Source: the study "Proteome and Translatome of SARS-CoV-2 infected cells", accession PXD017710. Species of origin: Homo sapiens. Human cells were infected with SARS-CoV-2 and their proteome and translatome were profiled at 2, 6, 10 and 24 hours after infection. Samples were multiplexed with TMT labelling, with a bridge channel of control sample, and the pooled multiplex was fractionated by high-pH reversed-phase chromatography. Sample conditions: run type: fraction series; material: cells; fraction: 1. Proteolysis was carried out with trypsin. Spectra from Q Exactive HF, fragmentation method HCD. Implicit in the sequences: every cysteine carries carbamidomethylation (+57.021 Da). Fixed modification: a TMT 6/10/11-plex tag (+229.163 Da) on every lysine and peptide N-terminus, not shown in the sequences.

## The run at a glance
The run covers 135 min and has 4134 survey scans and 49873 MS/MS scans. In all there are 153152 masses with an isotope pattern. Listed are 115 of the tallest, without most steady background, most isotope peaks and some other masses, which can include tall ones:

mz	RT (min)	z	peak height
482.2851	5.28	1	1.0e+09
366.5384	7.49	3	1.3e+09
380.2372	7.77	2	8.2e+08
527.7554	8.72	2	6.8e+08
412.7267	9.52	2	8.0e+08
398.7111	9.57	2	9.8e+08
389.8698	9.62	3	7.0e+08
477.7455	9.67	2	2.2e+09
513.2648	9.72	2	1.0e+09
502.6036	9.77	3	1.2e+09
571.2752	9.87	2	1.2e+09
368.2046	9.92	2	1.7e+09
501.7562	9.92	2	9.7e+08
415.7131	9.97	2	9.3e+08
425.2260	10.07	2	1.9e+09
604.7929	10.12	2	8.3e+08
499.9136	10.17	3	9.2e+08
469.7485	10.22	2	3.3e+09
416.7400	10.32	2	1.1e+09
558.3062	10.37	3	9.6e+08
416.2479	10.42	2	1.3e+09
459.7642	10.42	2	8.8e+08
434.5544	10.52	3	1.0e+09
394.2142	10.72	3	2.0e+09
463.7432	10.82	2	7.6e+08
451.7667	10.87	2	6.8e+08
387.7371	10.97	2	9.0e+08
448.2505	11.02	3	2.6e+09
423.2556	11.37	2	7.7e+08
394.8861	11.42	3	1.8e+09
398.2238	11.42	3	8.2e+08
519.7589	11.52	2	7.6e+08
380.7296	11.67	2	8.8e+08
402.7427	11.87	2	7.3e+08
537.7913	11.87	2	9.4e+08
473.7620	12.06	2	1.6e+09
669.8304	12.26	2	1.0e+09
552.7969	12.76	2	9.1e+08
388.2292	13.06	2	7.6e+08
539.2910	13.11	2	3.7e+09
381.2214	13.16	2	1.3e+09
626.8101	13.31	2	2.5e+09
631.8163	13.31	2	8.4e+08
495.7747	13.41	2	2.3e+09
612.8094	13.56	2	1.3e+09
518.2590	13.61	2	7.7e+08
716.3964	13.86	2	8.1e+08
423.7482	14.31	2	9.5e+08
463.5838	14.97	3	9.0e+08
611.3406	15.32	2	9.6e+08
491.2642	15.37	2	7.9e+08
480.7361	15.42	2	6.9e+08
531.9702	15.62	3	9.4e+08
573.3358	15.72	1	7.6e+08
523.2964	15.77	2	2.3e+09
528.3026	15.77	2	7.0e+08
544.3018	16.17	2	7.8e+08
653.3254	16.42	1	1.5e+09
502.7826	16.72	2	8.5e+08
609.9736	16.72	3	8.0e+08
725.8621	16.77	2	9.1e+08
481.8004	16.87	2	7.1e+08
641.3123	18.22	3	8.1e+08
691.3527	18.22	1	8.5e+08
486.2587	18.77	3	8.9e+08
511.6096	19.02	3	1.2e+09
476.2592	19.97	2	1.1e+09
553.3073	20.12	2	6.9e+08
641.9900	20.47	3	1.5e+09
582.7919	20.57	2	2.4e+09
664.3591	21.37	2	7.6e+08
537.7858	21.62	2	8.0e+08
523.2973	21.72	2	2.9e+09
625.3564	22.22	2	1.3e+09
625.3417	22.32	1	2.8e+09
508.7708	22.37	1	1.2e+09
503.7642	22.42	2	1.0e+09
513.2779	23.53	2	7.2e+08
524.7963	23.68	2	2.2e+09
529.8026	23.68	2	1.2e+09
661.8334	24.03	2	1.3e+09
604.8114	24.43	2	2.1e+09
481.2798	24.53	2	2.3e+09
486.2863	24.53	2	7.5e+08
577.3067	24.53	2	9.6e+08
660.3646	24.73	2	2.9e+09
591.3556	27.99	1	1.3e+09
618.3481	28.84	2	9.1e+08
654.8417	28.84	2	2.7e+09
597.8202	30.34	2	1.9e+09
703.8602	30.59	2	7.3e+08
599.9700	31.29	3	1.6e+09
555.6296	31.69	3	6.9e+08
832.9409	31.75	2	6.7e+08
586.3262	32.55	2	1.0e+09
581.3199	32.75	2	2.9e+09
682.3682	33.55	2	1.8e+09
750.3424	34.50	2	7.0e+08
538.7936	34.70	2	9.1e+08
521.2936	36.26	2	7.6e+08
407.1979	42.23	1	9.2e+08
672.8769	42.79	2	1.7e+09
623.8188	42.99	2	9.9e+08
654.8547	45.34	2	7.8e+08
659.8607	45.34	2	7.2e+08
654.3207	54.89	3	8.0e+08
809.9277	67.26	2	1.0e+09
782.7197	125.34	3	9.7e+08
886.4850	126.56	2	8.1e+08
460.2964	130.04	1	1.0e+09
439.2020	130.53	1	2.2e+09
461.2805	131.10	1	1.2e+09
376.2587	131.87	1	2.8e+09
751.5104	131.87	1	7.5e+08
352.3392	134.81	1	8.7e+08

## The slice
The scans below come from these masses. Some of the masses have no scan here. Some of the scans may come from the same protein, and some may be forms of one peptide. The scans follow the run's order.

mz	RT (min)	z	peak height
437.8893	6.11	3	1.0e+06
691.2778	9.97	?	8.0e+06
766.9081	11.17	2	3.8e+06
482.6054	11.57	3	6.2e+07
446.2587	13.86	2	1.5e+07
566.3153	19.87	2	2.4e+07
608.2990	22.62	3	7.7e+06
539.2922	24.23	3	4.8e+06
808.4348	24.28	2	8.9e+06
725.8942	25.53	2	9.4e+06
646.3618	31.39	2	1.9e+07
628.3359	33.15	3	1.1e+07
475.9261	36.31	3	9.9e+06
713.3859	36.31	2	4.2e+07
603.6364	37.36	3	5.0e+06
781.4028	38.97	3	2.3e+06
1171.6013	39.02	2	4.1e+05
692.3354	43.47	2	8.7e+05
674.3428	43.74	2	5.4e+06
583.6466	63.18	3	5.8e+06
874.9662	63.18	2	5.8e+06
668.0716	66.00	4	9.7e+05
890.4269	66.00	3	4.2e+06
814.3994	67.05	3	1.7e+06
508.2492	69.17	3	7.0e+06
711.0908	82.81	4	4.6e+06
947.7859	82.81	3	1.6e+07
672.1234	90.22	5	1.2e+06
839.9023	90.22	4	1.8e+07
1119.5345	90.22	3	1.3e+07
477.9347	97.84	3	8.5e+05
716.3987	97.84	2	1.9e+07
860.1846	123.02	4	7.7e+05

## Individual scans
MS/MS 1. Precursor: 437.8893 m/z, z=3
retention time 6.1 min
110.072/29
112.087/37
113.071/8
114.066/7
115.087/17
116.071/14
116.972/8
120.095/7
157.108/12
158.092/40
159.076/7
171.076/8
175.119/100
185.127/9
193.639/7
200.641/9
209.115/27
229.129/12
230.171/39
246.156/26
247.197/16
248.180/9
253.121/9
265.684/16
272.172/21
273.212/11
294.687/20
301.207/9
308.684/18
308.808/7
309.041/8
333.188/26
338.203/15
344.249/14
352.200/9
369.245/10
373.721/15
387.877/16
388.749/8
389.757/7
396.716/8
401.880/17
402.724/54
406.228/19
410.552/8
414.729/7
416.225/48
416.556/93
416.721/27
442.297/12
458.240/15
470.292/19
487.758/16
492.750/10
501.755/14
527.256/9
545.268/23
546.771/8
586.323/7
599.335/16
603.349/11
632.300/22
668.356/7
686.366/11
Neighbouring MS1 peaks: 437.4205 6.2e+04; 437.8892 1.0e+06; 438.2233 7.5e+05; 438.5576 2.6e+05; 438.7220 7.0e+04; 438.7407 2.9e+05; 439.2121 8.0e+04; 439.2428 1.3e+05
Top candidate: RTESEM[Oxidation]SAR, confident
Source protein: Ankyrin repeat and LEM domain-containing protein 2 (ANKLE2, Q86XL3)
What each peak is: imm(R-NH3) 112.087, y1-H2O 157.108, y1-NH3 158.092, y1 175.119, b1++ 193.639, y2-NH3 229.129, whole tag 230.171, y2 246.156, b3++ 308.684, y3 333.188, b4++ 352.200, y4-CH4SO 416.225, precursor-CH4SO+++ 416.556, b5++ 416.721, b2-NH3 470.292, y5-CH4SO 545.268, b3-NH3 599.335, y6-CH4SO 632.300, b4-NH3 686.366

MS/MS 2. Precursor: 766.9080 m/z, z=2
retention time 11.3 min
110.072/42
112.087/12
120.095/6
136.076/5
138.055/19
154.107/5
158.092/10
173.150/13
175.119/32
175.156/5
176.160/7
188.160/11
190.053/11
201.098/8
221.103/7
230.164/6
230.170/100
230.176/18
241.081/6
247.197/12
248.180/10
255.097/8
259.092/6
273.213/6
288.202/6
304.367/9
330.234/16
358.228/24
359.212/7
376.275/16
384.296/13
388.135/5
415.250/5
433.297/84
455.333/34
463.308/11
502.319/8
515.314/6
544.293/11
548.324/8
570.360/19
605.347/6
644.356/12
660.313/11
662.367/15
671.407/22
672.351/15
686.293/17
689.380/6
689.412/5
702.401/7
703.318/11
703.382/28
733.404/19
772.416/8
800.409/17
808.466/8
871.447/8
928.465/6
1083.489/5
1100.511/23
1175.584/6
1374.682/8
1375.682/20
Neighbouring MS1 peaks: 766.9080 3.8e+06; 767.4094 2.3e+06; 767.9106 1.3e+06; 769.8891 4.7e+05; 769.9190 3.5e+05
Top candidate: QGQ[Deamidated]QQAGGDGK, probable
Source protein: a variant or close relative of Heterogeneous nuclear ribonucleoprotein U (HNRNPU, Q00839)
What each peak is: whole tag 230.170, a1 330.234, b1 358.228, y1 376.275, b2 415.250, y2 433.297, b3 544.293, y3 548.324, y4 605.347, y5-H2O 644.356, y5 662.367, b4 672.351, y6 733.404, a5 772.416, b5 800.409, b6 871.447, b7 928.465, b9-NH3 1083.489, b9 1100.511, y10 1175.584

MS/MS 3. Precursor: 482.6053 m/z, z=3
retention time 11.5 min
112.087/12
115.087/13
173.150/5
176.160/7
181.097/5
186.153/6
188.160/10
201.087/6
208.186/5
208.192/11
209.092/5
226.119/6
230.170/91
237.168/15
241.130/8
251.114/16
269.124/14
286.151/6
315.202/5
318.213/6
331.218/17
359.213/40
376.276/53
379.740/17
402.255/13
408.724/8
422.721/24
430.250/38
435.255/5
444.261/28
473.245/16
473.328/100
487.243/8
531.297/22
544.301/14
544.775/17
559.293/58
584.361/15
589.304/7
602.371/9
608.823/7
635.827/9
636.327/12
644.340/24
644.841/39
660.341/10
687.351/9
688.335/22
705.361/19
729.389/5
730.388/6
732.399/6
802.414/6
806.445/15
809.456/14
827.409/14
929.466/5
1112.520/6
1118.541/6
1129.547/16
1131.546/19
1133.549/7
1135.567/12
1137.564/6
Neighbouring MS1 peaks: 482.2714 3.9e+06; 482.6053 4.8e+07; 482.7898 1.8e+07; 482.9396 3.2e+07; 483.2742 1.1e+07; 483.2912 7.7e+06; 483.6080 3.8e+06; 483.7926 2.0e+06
Top candidate: EAEEREPK, confident
Source protein: Golgi apparatus protein 1 (GLG1, Q92896)
What each peak is: imm(R-NH3) 112.087, internal AE 201.087, whole tag 230.170, y2++ 237.168, internal ER 286.151, a1 331.218, b1 359.213, y1 376.276, y4++ 379.740, a2 402.255, b5++ 422.721, b2 430.250, y5-H2O++ 435.255, y5++ 444.261, y2 473.328, b6++ 487.243, a3 531.297, y7++ 544.301, b3 559.293, y3-H2O 584.361, y3 602.371, a4 660.341, b4 688.335, b5-NH3 827.409

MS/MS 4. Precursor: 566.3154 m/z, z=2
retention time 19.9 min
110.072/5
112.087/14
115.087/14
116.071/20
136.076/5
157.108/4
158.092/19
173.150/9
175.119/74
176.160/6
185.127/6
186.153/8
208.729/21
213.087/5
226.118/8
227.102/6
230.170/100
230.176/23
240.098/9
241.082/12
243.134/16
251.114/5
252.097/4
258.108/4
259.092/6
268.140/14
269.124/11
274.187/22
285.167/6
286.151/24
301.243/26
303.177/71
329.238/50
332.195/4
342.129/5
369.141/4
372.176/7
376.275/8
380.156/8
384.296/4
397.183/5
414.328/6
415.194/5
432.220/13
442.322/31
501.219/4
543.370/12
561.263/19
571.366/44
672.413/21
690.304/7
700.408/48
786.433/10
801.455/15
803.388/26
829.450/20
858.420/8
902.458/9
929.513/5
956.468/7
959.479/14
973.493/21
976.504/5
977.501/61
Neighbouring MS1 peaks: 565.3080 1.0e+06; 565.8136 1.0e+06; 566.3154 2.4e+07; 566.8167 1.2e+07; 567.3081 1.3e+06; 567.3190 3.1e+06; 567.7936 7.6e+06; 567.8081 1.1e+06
Top candidate: VIEEEQR, confident
Source protein: cGMP-inhibited 3',5'-cyclic phosphodiesterase 3A (PDE3A, Q14432)
What each peak is: imm(R-NH3) 112.087, y1-H2O 157.108, y1-NH3 158.092, y1 175.119, whole tag 230.170, internal EQ-H2O 240.098, internal EE-H2O 241.082, internal IE 243.134, internal EQ 258.108, internal EE 259.092, y2-H2O 285.167, y2-NH3 286.151, a1 301.243, y2 303.177, b1 329.238, internal IEE 372.176, a2 414.328, y3-NH3 415.194, y3 432.220, b2 442.322, internal IEEE 501.219, a3 543.370, y4 561.263, b3 571.366, a4 672.413, y5 690.304, b4 700.408, a5 801.455, y6 803.388, b5 829.450

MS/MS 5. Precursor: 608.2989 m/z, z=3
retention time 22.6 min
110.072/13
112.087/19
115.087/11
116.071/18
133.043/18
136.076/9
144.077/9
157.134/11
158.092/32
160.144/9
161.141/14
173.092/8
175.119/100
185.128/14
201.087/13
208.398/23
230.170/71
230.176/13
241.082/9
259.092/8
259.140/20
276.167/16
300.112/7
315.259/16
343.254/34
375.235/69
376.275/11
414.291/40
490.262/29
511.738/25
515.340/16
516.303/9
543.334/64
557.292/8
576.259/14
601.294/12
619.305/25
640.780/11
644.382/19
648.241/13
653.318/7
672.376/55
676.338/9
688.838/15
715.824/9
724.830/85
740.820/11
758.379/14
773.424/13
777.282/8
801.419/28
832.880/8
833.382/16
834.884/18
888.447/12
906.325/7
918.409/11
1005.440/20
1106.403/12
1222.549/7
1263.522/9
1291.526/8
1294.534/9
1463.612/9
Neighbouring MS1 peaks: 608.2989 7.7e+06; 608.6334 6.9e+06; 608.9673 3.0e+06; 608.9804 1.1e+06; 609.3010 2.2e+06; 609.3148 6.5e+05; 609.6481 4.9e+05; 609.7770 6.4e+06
Top candidate: LAEEESCREDVTR, confident
Source protein: Golgi apparatus protein 1 (GLG1, Q92896)
What each peak is: imm(R-NH3) 112.087, imm(C(cam)) 133.043, y1-NH3 158.092, internal AE-CO 173.092, y1 175.119, internal AE 201.087, whole tag 230.170, internal EE-H2O 241.082, internal EE 259.092, y2-NH3 259.140, y2 276.167, a1 315.259, b1 343.254, y3 375.235, b2 414.291, y4 490.262, y8++ 511.738, a3 515.340, b3 543.334, y9++ 576.259, y5-H2O 601.294, y5 619.305, y10++ 640.780, a4 644.382, b4 672.376, b10-H2O++ 715.824, b10++ 724.830, y12++ 740.820, y6-NH3 758.379, a5 773.424, b5 801.419, b6 888.447, y7-NH3 918.409, y8-NH3 1005.440, y10-NH3 1263.522, y12-NH3 1463.612

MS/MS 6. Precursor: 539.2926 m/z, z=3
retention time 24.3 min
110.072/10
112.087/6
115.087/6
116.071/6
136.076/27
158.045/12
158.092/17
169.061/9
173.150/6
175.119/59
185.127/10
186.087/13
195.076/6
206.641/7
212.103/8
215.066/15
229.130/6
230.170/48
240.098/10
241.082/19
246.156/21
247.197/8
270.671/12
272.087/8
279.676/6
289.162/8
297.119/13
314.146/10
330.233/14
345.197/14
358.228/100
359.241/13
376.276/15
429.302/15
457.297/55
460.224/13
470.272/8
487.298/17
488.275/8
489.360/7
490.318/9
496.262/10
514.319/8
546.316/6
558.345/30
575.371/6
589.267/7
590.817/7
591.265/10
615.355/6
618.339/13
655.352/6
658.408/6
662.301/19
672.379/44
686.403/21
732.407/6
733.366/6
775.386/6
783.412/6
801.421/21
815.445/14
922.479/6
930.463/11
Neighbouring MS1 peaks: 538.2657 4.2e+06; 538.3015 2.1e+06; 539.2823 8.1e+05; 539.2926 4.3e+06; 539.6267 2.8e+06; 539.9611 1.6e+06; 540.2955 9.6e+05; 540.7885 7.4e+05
Top candidate: QVTQEEGQQLAR, confident
Source protein: Ras-related protein R-Ras2 (RRAS2, P62070)
What each peak is: imm(R-NH3) 112.087, y1-NH3 158.092, y1 175.119, internal LA 185.127, internal GQ 186.087, y2-NH3 229.130, whole tag 230.170, y2 246.156, internal GQQ 314.146, a1 330.233, b1 358.228, y3 359.241, a2 429.302, b2 457.297, y4-NH3 470.272, y4 487.298, b3 558.345, y5 615.355, y6-NH3 655.352, a4 658.408, y6 672.379, b4 686.403, y7-H2O 783.412, y7 801.421, b5 815.445, y8 930.463

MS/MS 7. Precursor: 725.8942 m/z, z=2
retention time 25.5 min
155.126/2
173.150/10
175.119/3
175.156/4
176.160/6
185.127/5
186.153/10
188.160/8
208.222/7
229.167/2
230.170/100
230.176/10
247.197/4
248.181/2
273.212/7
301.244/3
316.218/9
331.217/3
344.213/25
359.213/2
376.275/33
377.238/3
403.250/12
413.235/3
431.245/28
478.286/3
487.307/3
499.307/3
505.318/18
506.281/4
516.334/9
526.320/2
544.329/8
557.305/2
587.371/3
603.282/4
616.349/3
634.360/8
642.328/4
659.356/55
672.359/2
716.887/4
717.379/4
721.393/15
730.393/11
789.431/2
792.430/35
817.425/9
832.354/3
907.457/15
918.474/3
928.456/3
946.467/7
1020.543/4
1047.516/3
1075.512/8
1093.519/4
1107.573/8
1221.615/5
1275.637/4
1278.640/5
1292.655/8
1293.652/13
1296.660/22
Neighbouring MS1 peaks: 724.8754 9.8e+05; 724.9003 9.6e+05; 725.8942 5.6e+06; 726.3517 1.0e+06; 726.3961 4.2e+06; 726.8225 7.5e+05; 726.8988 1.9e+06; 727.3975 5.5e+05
Top candidate: NSIDASEEK, confident
Source protein: Lymphoid-specific helicase (HELLS, Q9NRZ9)
What each peak is: whole tag 230.170, a1 316.218, b1 344.213, y1 376.275, a2 403.250, b2-H2O 413.235, b2 431.245, y2-H2O 487.307, y2 505.318, a3 516.334, b3-H2O 526.320, b3 544.329, y3-H2O 616.349, y3 634.360, b4-NH3 642.328, b4 659.356, precursor-H2O++ 716.887, precursor-NH3++ 717.379, y4 721.393, b5 730.393, a6 789.431, y5 792.430, b6 817.425, y6 907.457, a7 918.474, b7-H2O 928.456, b7 946.467, y7 1020.543, a8 1047.516, b8 1075.512, y8 1107.573

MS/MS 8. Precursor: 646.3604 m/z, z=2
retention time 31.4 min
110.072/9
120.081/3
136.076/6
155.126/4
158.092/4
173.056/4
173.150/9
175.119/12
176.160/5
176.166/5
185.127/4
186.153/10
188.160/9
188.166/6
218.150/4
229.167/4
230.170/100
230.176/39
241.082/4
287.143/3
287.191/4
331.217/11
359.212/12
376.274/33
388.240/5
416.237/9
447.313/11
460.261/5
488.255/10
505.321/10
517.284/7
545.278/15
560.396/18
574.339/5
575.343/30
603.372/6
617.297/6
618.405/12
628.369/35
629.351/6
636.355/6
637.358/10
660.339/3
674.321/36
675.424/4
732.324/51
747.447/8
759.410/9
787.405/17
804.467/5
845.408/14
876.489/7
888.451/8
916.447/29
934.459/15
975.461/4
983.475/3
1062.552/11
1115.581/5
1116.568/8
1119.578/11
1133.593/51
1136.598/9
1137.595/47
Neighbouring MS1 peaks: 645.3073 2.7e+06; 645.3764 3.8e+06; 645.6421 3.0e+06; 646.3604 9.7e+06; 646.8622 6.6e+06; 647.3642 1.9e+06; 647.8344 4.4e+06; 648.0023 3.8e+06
Top candidate: EEEDLAK, confident
Source protein: Signal transducing adapter molecule 1 (STAM, Q92783)
What each peak is: whole tag 230.170, a1 331.217, b1 359.212, y1 376.274, y2 447.313, a2 460.261, b2 488.255, y3 560.396, b3 617.297, precursor-H2O++ 637.358, y4 675.424, b4 732.324, y5 804.467, b5 845.408, a6 888.451, b6 916.447

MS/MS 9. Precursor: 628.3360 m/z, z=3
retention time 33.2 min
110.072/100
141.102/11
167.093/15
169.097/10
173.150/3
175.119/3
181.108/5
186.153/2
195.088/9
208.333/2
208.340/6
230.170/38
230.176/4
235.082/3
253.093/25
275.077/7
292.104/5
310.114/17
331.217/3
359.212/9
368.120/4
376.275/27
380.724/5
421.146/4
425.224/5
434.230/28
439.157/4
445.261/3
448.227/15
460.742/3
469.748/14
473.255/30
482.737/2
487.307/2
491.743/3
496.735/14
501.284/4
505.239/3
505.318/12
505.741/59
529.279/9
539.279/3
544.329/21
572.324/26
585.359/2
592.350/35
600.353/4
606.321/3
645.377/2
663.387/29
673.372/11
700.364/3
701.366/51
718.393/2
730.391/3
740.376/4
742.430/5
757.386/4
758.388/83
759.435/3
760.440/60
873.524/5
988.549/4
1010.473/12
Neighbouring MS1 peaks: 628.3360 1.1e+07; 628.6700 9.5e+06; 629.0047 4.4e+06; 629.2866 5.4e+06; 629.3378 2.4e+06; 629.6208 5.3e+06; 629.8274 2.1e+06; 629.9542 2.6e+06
Top candidate: ENVEGHDLPASEK, confident
Source protein: Molybdenum cofactor sulfurase (MOCOS, Q96EN8)
What each peak is: imm(H) 110.072, internal PA-CO 141.102, internal GH-CO 167.093, internal PA 169.097, internal GH 195.088, whole tag 230.170, internal HD 253.093, internal GHD 310.114, a1 331.217, b1 359.212, y1 376.275, y5++ 380.724, internal EGHD 439.157, a2 445.261, b6++ 448.227, b2 473.255, y2-H2O 487.307, b7-H2O++ 496.735, y2 505.318, b7++ 505.741, a3 544.329, b3 572.324, y3 592.350, y4-H2O 645.377, y4 663.387, a4 673.372, b4 701.366, a5 730.391, b5-H2O 740.376, y5-H2O 742.430, b5 758.388, y5 760.440, y6 873.524, y7 988.549, b7 1010.473

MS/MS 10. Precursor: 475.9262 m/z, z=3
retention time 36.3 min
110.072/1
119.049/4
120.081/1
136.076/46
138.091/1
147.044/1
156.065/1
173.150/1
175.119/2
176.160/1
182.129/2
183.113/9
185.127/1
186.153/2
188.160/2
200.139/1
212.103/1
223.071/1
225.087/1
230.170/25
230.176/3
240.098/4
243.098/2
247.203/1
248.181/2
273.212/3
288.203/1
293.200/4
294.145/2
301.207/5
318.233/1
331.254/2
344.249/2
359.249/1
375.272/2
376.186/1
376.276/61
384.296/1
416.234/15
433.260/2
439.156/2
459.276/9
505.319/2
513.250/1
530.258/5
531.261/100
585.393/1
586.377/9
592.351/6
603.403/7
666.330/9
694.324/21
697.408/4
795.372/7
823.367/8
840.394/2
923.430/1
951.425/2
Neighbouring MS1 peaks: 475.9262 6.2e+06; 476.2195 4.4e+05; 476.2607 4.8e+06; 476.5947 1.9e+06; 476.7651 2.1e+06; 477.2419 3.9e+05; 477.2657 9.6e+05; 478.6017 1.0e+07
Top candidate: ADDYEQVK, confident
Source protein: V-type proton ATPase subunit d 1 (ATP6V0D1, P61421)
What each peak is: imm(Y) 136.076, whole tag 230.170, a1 273.212, b1 301.207, y1-NH3 359.249, y1 376.276, b2 416.234, b3-H2O 513.250, b3 531.261, y3-H2O 585.393, y3-NH3 586.377, y3 603.403, a4 666.330, b4 694.324, a5 795.372, b5 823.367, a6 923.430, b6 951.425

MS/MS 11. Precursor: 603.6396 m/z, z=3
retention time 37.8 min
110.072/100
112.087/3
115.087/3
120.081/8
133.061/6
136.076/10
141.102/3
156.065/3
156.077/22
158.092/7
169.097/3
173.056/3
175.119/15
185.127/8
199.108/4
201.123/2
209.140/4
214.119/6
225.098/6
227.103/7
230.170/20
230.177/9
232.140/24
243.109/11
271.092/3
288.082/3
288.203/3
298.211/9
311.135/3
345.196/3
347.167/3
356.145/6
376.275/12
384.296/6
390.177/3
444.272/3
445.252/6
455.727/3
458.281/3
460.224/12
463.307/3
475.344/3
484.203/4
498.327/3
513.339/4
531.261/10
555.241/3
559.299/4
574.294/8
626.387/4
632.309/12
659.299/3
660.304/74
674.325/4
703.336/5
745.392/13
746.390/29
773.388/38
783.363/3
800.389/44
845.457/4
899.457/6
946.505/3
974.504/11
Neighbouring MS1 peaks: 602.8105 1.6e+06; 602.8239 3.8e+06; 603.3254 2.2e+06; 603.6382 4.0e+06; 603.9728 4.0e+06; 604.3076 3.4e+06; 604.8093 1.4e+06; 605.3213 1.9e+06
Top candidate: DDAEIHVPEEQAAR, confident
Source protein: DENN domain-containing protein 4C (DENND4C, Q5VZ89)
What each peak is: imm(H) 110.072, imm(R-NH3) 112.087, y1-NH3 158.092, y1 175.119, internal PE-CO 199.108, internal PE 227.103, whole tag 230.170, b1 345.196, internal PEE 356.145, y4 445.252, b6++ 455.727, b2 460.224, internal PEEQ 484.203, b3 531.261, internal PEEQA 555.241, y5 574.294, a4 632.309, b4 660.304, y6 703.336, a5 745.392, b5 773.388, y7-NH3 783.363, y7 800.389, y8 899.457

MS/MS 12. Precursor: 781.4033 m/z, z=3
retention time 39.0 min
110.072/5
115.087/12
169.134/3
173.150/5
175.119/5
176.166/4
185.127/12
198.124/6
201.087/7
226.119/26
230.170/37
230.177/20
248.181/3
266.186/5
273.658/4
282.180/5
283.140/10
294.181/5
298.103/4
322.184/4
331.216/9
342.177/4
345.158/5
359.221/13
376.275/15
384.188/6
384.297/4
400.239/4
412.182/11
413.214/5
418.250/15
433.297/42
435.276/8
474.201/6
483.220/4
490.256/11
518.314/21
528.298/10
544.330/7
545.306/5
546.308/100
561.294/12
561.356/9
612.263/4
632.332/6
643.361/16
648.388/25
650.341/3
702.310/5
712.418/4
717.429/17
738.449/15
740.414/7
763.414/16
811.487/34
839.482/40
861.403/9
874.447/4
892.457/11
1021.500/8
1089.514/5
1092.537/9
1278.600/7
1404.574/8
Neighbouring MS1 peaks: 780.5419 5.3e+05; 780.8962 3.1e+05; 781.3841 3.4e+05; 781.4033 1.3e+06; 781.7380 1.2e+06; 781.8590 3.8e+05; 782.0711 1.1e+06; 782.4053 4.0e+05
Top candidate: TSQPPVPQGEAEEDSQGK, confident
Source protein: General transcription factor 3C polypeptide 1 (GTF3C1, Q12789)
What each peak is: internal QP-CO 198.124, internal EA 201.087, internal QP 226.119, whole tag 230.170, internal PQG 283.140, internal PPV 294.181, b1 331.216, y1 376.275, b2-H2O 400.239, internal PQGE 412.182, b2 418.250, y2 433.297, internal PQGEA 483.220, a3 518.314, b3-H2O 528.298, y3-NH3 544.330, b3 546.308, y3 561.356, internal PQGEAE 612.263, b4 643.361, y4 648.388, a5 712.418, b5 740.414, y5 763.414, a6 811.487, b6 839.482, y6-H2O 874.447, y6 892.457, y7 1021.500, y8 1092.537, y10 1278.600

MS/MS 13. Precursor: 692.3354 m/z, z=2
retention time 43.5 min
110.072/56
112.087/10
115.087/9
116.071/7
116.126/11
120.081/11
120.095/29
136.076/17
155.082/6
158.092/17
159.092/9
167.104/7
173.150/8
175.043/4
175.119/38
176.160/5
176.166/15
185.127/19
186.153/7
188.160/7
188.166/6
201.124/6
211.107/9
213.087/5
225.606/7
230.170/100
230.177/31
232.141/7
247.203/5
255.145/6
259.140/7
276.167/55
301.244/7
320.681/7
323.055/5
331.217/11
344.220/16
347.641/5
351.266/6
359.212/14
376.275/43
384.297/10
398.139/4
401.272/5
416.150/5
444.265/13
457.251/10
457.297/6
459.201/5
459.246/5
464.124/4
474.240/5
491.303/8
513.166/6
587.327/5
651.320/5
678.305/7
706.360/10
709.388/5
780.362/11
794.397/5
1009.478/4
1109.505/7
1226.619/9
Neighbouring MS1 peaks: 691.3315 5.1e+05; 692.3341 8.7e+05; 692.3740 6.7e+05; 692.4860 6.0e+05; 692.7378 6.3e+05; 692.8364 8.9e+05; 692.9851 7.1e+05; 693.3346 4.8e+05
Top candidate: VDFDSAEDTR, probable
Source protein: DENN domain-containing protein 4C (DENND4C, Q5VZ89)
What each peak is: imm(R-NH3) 112.087, imm(F) 120.081, y1-NH3 158.092, y1 175.119, whole tag 230.170, y2-NH3 259.140, y2 276.167, a1 301.244, b2 444.265, y6 678.305, b4 706.360

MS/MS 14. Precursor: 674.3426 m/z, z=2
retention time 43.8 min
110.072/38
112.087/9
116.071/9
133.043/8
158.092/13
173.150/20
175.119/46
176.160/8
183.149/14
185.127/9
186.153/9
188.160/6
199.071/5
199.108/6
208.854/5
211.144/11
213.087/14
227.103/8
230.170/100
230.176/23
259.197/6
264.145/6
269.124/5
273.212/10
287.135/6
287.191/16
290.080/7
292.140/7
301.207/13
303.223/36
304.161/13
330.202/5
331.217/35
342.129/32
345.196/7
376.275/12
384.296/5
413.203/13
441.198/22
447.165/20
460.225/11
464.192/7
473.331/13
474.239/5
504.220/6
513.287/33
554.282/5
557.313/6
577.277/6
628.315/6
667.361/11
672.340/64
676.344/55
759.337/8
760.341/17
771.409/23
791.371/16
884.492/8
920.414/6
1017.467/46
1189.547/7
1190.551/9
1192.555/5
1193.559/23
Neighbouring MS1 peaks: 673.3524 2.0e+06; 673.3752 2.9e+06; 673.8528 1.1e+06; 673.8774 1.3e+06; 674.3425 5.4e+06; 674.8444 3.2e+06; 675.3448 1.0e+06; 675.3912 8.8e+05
Top candidate: TPEDVICER, confident
Source protein: Ankyrin repeat and LEM domain-containing protein 2 (ANKLE2, Q86XL3)
What each peak is: imm(R-NH3) 112.087, imm(C(cam)) 133.043, y1-NH3 158.092, y1 175.119, whole tag 230.170, y2-NH3 287.135, a1 303.223, y2 304.161, b1 331.217, internal PED 342.129, internal PEDV 441.198, y3-NH3 447.165, y3 464.192, internal PEDVI 554.282, b3 557.313, y4 577.277, b4 672.340, y5 676.344, b5 771.409, y6 791.371, b6 884.492, y7 920.414, y8 1017.467

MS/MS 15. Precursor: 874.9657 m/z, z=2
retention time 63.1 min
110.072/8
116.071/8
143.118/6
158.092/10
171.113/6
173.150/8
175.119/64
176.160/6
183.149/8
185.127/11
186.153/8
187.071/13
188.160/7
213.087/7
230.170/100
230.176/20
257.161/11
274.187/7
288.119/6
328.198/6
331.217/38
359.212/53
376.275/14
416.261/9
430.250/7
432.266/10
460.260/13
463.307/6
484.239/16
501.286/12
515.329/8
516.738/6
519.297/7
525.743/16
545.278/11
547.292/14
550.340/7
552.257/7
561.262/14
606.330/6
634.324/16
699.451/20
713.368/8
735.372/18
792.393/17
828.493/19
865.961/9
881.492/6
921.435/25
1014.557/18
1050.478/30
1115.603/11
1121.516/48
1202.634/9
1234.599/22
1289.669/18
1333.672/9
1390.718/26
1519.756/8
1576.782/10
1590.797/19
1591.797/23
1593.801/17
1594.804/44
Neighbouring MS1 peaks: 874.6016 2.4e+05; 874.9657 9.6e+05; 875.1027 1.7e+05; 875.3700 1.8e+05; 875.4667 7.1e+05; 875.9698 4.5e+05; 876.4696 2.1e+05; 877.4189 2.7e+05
Top candidate: ETSSTGEEALVAAVR, confident
Source protein: Nucleolar protein 6 (NOL6, Q9H6R4)
What each peak is: internal VA-CO 143.118, y1-NH3 158.092, internal VA 171.113, y1 175.119, internal AL 185.127, internal GE 187.071, whole tag 230.170, y2-NH3 257.161, y2 274.187, internal TGE 288.119, y3-NH3 328.198, a1 331.217, b1 359.212, y4 416.261, a2 432.266, b2 460.260, y5 515.329, a3 519.297, b3 547.292, a4 606.330, b4 634.324, y7 699.451, b5 735.372, b6 792.393, y8 828.493, precursor-H2O++ 865.961, b7 921.435, y10 1014.557, b8 1050.478, y11 1115.603, b9 1121.516, y12 1202.634, b10 1234.599, y13 1289.669, b11 1333.672, y14 1390.718
Probable second peptide in the scan: EAAPDAGAEPITADSDPAYSSK (3+), giving y1 376.275, b2 430.250, y2 463.307, b3 501.286, y3 550.340, b5 713.368, y6 881.492

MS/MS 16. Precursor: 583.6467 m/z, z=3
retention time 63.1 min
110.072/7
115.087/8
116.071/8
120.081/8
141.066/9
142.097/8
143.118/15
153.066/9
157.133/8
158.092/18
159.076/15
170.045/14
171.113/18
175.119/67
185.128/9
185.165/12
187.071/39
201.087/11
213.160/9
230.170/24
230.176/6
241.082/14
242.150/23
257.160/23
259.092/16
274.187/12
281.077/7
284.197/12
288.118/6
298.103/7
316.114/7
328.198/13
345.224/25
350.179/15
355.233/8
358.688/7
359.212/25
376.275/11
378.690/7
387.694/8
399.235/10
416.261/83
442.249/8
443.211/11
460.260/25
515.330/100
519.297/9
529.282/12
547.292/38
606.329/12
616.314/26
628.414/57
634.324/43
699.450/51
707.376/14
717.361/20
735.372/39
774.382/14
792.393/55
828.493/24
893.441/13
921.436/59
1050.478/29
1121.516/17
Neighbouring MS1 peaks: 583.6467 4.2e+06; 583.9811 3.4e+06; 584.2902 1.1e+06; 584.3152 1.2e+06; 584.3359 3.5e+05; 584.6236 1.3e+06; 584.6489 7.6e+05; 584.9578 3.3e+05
Same neutral mass as scan 15, at another charge and at about the same time. Shared peaks include that scan's b8, b9, y1, y2, y4, y5, y7 and y8.
Top candidate: ETSSTGEEALVAAVR, confident
Source protein: Nucleolar protein 6 (NOL6, Q9H6R4)
What each peak is: internal TG-H2O 141.066, internal VA-CO 143.118, internal AL-CO 157.133, y1-NH3 158.092, internal TG 159.076, internal VA 171.113, y1 175.119, internal AL 185.128, internal LV-CO 185.165, internal GE 187.071, internal EA 201.087, internal LV 213.160, whole tag 230.170, internal EE-H2O 241.082, internal VAA 242.150, y2-NH3 257.160, internal EE 259.092, y2 274.187, internal ALV 284.197, internal TGE 288.118, internal GEE-H2O 298.103, internal GEE 316.114, y3-NH3 328.198, y3 345.224, internal ALVA 355.233, b1 359.212, y4-NH3 399.235, y4 416.261, b2-H2O 442.249, internal EEAL 443.211, b2 460.260, y5 515.330, a3 519.297, b3-H2O 529.282, b3 547.292, a4 606.329, b4-H2O 616.314, y6 628.414, b4 634.324, y7 699.450, a5 707.376, b5-H2O 717.361, b5 735.372, b6-H2O 774.382, b6 792.393, y8 828.493, a7 893.441, b7 921.436, b8 1050.478, b9 1121.516

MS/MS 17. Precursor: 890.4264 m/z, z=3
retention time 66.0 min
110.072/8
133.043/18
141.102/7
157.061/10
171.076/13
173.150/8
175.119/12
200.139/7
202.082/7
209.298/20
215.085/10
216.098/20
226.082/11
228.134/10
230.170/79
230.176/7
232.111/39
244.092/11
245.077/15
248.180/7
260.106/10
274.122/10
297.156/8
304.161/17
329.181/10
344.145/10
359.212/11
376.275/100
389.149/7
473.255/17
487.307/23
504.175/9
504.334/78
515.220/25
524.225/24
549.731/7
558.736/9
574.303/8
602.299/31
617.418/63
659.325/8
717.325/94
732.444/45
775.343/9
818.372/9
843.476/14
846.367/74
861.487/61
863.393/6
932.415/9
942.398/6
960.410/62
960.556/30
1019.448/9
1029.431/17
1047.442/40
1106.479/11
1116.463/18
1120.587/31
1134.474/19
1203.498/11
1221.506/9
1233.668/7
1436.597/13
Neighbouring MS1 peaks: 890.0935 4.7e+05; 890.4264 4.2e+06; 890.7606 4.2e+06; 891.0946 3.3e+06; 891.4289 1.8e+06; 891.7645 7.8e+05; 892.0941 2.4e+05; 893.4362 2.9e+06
Top candidate: ENEDENSSSTNLCVEDLQK, confident
Source protein: Lymphoid-specific helicase (HELLS, Q9NRZ9)
What each peak is: imm(C(cam)) 133.043, internal NL-CO 200.139, internal NS 202.082, internal TN 216.098, internal NE-H2O 226.082, internal NL 228.134, whole tag 230.170, internal CV-CO 232.111, internal NE 244.092, internal ED 245.077, internal CV 260.106, internal LC 274.122, internal TNL 329.181, internal VED 344.145, b1 359.212, y1 376.275, internal CVE 389.149, b2 473.255, y2-NH3 487.307, internal CVED 504.175, y2 504.334, a3 574.303, b3 602.299, y3 617.418, b4 717.325, y4 732.444, a5 818.372, y5-H2O 843.476, b5 846.367, y5 861.487, a6 932.415, b6-H2O 942.398, b6 960.410, y6 960.556, a7 1019.448, b7-H2O 1029.431, b7 1047.442, a8 1106.479, b8-H2O 1116.463, y7 1120.587, b8 1134.474, b9-H2O 1203.498, b9 1221.506, y8 1233.668, b11 1436.597

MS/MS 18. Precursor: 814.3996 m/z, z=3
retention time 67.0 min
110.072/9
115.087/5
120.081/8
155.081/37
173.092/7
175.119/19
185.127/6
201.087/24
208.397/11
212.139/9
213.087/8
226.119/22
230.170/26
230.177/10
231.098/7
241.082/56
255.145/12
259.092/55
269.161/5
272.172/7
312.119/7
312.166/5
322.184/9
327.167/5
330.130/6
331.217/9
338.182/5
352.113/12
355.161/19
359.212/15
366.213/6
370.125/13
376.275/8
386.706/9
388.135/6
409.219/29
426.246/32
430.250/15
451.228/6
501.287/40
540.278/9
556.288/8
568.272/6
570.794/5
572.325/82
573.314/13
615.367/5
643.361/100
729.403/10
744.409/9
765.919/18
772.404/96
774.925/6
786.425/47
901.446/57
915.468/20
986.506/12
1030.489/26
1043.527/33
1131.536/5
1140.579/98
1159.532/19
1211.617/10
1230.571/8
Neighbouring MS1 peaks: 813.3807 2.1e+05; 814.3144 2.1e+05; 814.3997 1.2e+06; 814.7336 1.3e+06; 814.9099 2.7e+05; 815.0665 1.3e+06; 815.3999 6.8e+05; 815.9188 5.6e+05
Top candidate: EAAAAEEEEAAPGAEGGVFPGPR, confident
Source protein: cGMP-inhibited 3',5'-cyclic phosphodiesterase 3A (PDE3A, Q14432)
What each peak is: imm(F) 120.081, internal PG 155.081, internal AE-CO 173.092, y1 175.119, internal AE 201.087, internal APG 226.119, whole tag 230.170, internal EE-CO 231.098, internal EE-H2O 241.082, y2-NH3 255.145, internal EE 259.092, y2 272.172, internal AEE-H2O 312.119, y3-NH3 312.166, internal AEE 330.130, a1 331.217, internal PGAE 355.161, b1 359.212, internal EEE-H2O 370.125, internal EEE 388.135, y4-NH3 409.219, y4 426.246, b2 430.250, b3 501.287, y5-NH3 556.288, y12++ 570.794, b4 572.325, y5 573.314, a5 615.367, b5 643.361, y7 729.403, a6 744.409, b6 772.404, y8 786.425, b7 901.446, y9 915.468, y10 986.506, b8 1030.489, y11 1043.527, a9 1131.536, y12 1140.579, b9 1159.532, y13 1211.617, b10 1230.571

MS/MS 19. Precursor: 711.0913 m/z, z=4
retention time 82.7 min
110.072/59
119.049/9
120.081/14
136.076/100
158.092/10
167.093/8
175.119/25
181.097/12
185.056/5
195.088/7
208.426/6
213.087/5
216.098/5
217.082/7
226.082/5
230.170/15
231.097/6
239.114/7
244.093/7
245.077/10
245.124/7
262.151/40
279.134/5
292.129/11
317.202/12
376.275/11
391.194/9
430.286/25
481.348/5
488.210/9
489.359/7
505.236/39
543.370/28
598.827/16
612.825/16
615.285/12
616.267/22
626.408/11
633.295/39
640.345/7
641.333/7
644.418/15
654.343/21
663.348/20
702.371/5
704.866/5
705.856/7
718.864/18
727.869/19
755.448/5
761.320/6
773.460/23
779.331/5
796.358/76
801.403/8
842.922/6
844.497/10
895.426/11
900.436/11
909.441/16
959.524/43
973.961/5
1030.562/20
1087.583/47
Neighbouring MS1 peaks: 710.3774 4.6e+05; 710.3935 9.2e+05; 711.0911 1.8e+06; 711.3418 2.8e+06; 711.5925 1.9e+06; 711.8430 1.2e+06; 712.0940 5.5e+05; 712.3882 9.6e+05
Top candidate: SLLTEADAGHTEFTDEVYQNESR, confident
Source protein: Myoferlin (MYOF, Q9NZM1)
What each peak is: imm(H) 110.072, imm(F) 120.081, imm(Y) 136.076, y1-NH3 158.092, internal GH-CO 167.093, y1 175.119, internal GH 195.088, internal TE-H2O 213.087, internal NE-CO 216.098, internal TD 217.082, internal NE-H2O 226.082, whole tag 230.170, internal TE 231.097, internal HT 239.114, internal NE 244.093, internal DE 245.077, y2-NH3 245.124, y2 262.151, internal YQ 292.129, b1 317.202, y3 391.194, b2 430.286, y4-NH3 488.210, y4 505.236, b3 543.370, b10++ 612.825, y5-H2O 615.285, y5-NH3 616.267, b4-H2O 626.408, y5 633.295, b4 644.418, b11-H2O++ 654.343, b11++ 663.348, b12-H2O++ 718.864, b12++ 727.869, b5-H2O 755.448, b5 773.460, y6-NH3 779.331, y6 796.358, b13++ 801.403, b14-H2O++ 842.922, b6 844.497, y7 895.426, b15-H2O++ 900.436, b15++ 909.441, b7 959.524, b16++ 973.961, b8 1030.562, b9 1087.583

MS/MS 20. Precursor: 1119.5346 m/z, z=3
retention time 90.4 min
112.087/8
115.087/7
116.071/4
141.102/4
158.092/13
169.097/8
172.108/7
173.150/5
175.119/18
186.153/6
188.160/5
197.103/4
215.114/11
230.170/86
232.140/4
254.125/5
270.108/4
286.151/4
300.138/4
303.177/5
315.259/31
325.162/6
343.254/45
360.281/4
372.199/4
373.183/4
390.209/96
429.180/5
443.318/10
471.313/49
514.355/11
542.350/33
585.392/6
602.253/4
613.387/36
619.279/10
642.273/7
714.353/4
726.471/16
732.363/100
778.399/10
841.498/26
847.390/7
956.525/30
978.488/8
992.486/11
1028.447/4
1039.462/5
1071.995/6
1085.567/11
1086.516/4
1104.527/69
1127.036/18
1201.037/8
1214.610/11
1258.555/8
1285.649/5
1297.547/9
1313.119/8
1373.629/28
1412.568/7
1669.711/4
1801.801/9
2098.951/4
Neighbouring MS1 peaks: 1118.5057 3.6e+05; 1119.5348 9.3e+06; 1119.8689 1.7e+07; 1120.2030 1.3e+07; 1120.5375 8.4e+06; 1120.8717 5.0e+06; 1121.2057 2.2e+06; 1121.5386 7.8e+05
Top candidate: LQAALDDEEAGGRPAMEPGN[Deamidated]GSLDLGGDSAGR, confident
Source protein: Heterogeneous nuclear ribonucleoprotein U (HNRNPU, Q00839)
What each peak is: imm(R-NH3) 112.087, internal PA-CO 141.102, y1-NH3 158.092, internal PA 169.097, y1 175.119, y2-NH3 215.114, whole tag 230.170, y2 232.140, internal PGN[Deamidated] 270.108, y3-NH3 286.151, internal PAM 300.138, y3 303.177, a1 315.259, b1 343.254, y4-H2O 372.199, y4-NH3 373.183, y4 390.209, internal PAME 429.180, a2 443.318, b2 471.313, a3 514.355, b3 542.350, a4 585.392, y7-NH3 602.253, b4 613.387, y7 619.279, y8-H2O 714.353, b5 726.471, y8 732.363, b13++ 778.399, b6 841.498, y9 847.390, b7 956.525, b17++ 992.486, y23++ 1071.995, b8 1085.567, y12-H2O 1086.516, y12 1104.527, b20++ 1127.036, y25++ 1201.037, b9 1214.610, y26++ 1258.555, b10 1285.649, b24++ 1313.119, y15 1373.629, y19 1801.801

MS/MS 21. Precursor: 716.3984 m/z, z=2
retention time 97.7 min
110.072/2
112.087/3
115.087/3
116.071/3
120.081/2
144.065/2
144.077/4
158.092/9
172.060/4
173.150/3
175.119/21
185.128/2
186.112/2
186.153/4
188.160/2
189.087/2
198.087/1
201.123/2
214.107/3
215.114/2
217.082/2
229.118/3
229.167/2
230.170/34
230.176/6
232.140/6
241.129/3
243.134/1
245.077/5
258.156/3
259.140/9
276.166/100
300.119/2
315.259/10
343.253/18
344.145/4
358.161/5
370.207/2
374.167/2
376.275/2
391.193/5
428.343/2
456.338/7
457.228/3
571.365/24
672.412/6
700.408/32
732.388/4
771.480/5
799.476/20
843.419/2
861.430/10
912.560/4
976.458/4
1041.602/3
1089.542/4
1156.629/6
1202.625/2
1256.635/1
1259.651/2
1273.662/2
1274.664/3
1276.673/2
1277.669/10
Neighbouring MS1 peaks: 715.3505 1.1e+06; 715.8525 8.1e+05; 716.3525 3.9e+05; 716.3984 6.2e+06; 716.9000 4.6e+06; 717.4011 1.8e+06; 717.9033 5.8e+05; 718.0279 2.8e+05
Top candidate: LIDEVIEDTR, confident
Source protein: Myoferlin (MYOF, Q9NZM1)
What each peak is: imm(R-NH3) 112.087, y1-NH3 158.092, y1 175.119, internal DT-CO 189.087, internal ID-CO 201.123, internal DT 217.082, internal ID 229.118, whole tag 230.170, internal IE 243.134, internal DE 245.077, y2-H2O 258.156, y2-NH3 259.140, y2 276.166, a1 315.259, b1 343.253, internal DEV 344.145, internal IDE 358.161, y3-NH3 374.167, y3 391.193, a2 428.343, b2 456.338, internal IDEV 457.228, b3 571.365, a4 672.412, b4 700.408, y6 732.388, a5 771.480, b5 799.476, y7-H2O 843.419, y7 861.430, b6 912.560, y8 976.458, b7 1041.602, y9 1089.542, b8 1156.629

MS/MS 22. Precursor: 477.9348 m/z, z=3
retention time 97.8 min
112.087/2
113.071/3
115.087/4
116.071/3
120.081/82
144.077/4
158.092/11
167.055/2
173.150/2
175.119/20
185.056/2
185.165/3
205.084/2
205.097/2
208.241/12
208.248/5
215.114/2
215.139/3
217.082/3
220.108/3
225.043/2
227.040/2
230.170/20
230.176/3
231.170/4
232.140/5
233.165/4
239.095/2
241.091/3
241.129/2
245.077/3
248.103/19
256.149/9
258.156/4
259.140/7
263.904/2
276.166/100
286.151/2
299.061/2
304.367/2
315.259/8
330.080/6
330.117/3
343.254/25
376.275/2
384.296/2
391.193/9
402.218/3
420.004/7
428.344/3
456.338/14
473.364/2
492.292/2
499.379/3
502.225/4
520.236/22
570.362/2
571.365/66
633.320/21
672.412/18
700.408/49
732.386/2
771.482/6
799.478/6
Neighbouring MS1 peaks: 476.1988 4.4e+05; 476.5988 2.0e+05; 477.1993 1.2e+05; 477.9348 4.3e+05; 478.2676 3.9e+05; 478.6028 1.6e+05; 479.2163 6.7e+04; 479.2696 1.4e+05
The same neutral mass as scan 21, in a different charge state and at about the same time. The peaks in common include scan 21's b2, b3, b4, b5, y1, y2, y3 and y6.
Top candidate: LIDEVIEDTR, confident
Source protein: Myoferlin (MYOF, Q9NZM1)
What each peak is: imm(R-NH3) 112.087, y1-NH3 158.092, y1 175.119, internal DT 217.082, whole tag 230.170, internal DE 245.077, y2-H2O 258.156, y2-NH3 259.140, y2 276.166, a1 315.259, b1 343.254, y3 391.193, a2 428.344, b2 456.338, y4-H2O 502.225, y4 520.236, b3 571.365, y5 633.320, a4 672.412, b4 700.408, y6 732.386, a5 771.482, b5 799.478

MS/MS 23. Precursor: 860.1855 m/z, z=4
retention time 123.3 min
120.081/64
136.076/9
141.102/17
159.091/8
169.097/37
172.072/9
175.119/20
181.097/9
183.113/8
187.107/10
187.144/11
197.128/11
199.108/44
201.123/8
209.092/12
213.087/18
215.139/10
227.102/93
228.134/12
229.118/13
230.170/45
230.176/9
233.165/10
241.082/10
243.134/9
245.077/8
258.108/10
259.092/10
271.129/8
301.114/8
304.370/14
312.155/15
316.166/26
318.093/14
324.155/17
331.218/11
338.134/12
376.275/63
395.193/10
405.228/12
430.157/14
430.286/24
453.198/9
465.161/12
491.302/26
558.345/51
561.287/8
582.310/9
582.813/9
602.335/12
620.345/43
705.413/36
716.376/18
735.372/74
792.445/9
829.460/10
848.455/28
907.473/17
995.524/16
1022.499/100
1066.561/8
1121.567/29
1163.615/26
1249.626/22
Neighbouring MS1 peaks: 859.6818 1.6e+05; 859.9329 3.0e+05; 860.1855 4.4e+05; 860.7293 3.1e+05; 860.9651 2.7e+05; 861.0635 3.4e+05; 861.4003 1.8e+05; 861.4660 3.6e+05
Top candidate: TVQFSDDVQVETIEPEPEPAFIDEDK via the M+2 peak, confident
Source protein: Signal transducing adapter molecule 1 (STAM, Q92783)
What each peak is: imm(F) 120.081, internal PA-CO 141.102, internal PA 169.097, internal TI-CO 187.144, internal TI-H2O 197.128, internal EP-CO 199.108, internal VE-CO 201.123, internal EP-H2O 209.092, internal TI 215.139, internal EP 227.102, internal VQ 228.134, internal VE 229.118, whole tag 230.170, internal IE 243.134, internal DE 245.077, internal PAF 316.166, internal SDD 318.093, internal PEP 324.155, b1 331.218, y1 376.275, internal PEPA 395.193, b2 430.286, internal EPEP 453.198, internal FSDD 465.161, y2 491.302, b3 558.345, y8++ 582.310, y8++ M+1 582.813, y3-H2O 602.335, y3 620.345, b4 705.413, y4 735.372, b5 792.445, y5 848.455, b6 907.473, y6 995.524, b7 1022.499, y7 1066.561, b8 1121.567, y8 1163.615, b9 1249.626

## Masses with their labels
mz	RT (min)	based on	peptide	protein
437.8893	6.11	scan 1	RTESEM[Oxidation]SAR	ANKLE2
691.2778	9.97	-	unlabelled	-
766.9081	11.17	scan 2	QGQ[Deamidated]QQAGGDGK	a variant or close relative of HNRNPU
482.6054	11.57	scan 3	EAEEREPK	GLG1
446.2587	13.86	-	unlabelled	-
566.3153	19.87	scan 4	VIEEEQR	PDE3A
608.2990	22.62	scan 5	LAEEESCREDVTR	GLG1
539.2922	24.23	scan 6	QVTQEEGQQLAR	RRAS2
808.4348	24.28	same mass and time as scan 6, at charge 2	QVTQEEGQQLAR	RRAS2
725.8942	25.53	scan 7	NSIDASEEK	HELLS
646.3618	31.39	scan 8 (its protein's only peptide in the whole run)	EEEDLAK	STAM (rests on one peptide)
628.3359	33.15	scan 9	ENVEGHDLPASEK	MOCOS
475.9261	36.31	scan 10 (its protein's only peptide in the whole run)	ADDYEQVK	ATP6V0D1 (rests on one peptide)
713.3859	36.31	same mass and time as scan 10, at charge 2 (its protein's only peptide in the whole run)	ADDYEQVK	ATP6V0D1 (rests on one peptide)
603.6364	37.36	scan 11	DDAEIHVPEEQAAR	DENND4C
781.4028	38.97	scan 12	TSQPPVPQGEAEEDSQGK	GTF3C1
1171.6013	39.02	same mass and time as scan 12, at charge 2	TSQPPVPQGEAEEDSQGK	GTF3C1
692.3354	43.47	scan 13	VDFDSAEDTR	DENND4C
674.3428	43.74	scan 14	TPEDVICER	ANKLE2
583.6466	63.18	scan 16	ETSSTGEEALVAAVR	NOL6
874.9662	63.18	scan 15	ETSSTGEEALVAAVR	NOL6
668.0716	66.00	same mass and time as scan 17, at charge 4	ENEDENSSSTNLCVEDLQK	HELLS
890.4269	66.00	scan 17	ENEDENSSSTNLCVEDLQK	HELLS
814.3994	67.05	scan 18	EAAAAEEEEAAPGAEGGVFPGPR	PDE3A
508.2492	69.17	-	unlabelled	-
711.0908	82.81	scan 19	SLLTEADAGHTEFTDEVYQNESR	MYOF
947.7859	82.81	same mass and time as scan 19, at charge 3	SLLTEADAGHTEFTDEVYQNESR	MYOF
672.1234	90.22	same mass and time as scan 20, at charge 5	LQAALDDEEAGGRPAMEPGN[Deamidated]GSLDLGGDSAGR	HNRNPU
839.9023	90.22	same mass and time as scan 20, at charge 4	LQAALDDEEAGGRPAMEPGN[Deamidated]GSLDLGGDSAGR	HNRNPU
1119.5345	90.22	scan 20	LQAALDDEEAGGRPAMEPGN[Deamidated]GSLDLGGDSAGR	HNRNPU
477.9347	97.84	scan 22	LIDEVIEDTR	MYOF
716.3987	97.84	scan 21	LIDEVIEDTR	MYOF
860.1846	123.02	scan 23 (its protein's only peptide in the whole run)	TVQFSDDVQVETIEPEPEPAFIDEDK via the M+2 peak	STAM (rests on one peptide)

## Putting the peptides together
- Scans 1 and 14: 2 peptides of Ankyrin repeat and LEM domain-containing protein 2 (ANKLE2, Q86XL3). These scans cover residues 448-456 and 789-797 of its 938 residues.
- Scans 2 and 20: 2 peptides of Heterogeneous nuclear ribonucleoprotein U (HNRNPU, Q00839) or of its close relatives.
- Scans 3 and 5: 2 peptides of Golgi apparatus protein 1 (GLG1, Q92896). These scans cover residues 112-124 and 277-284 of its 1179 residues.
- Scans 4 and 18: 2 peptides of cGMP-inhibited 3',5'-cyclic phosphodiesterase 3A (PDE3A, Q14432). These scans cover residues 94-116 and 1089-1095 of its 1141 residues.
- Scans 7 and 17: 2 peptides of Lymphoid-specific helicase (HELLS, Q9NRZ9). These scans cover residues 114-122 and 157-175 of its 838 residues.
- Scans 8 and 23: 2 peptides of Signal transducing adapter molecule 1 (STAM, Q92783). These scans cover residues 172-178 and 281-306 of its 540 residues.
- Scans 11 and 13: 2 peptides of DENN domain-containing protein 4C (DENND4C, Q5VZ89). These scans cover residues 664-673 and 928-941 of its 1909 residues.
- Scans 19, 21 and 22: 2 peptides of Myoferlin (MYOF, Q9NZM1). These scans cover residues 694-703 and 918-940 of its 2061 residues.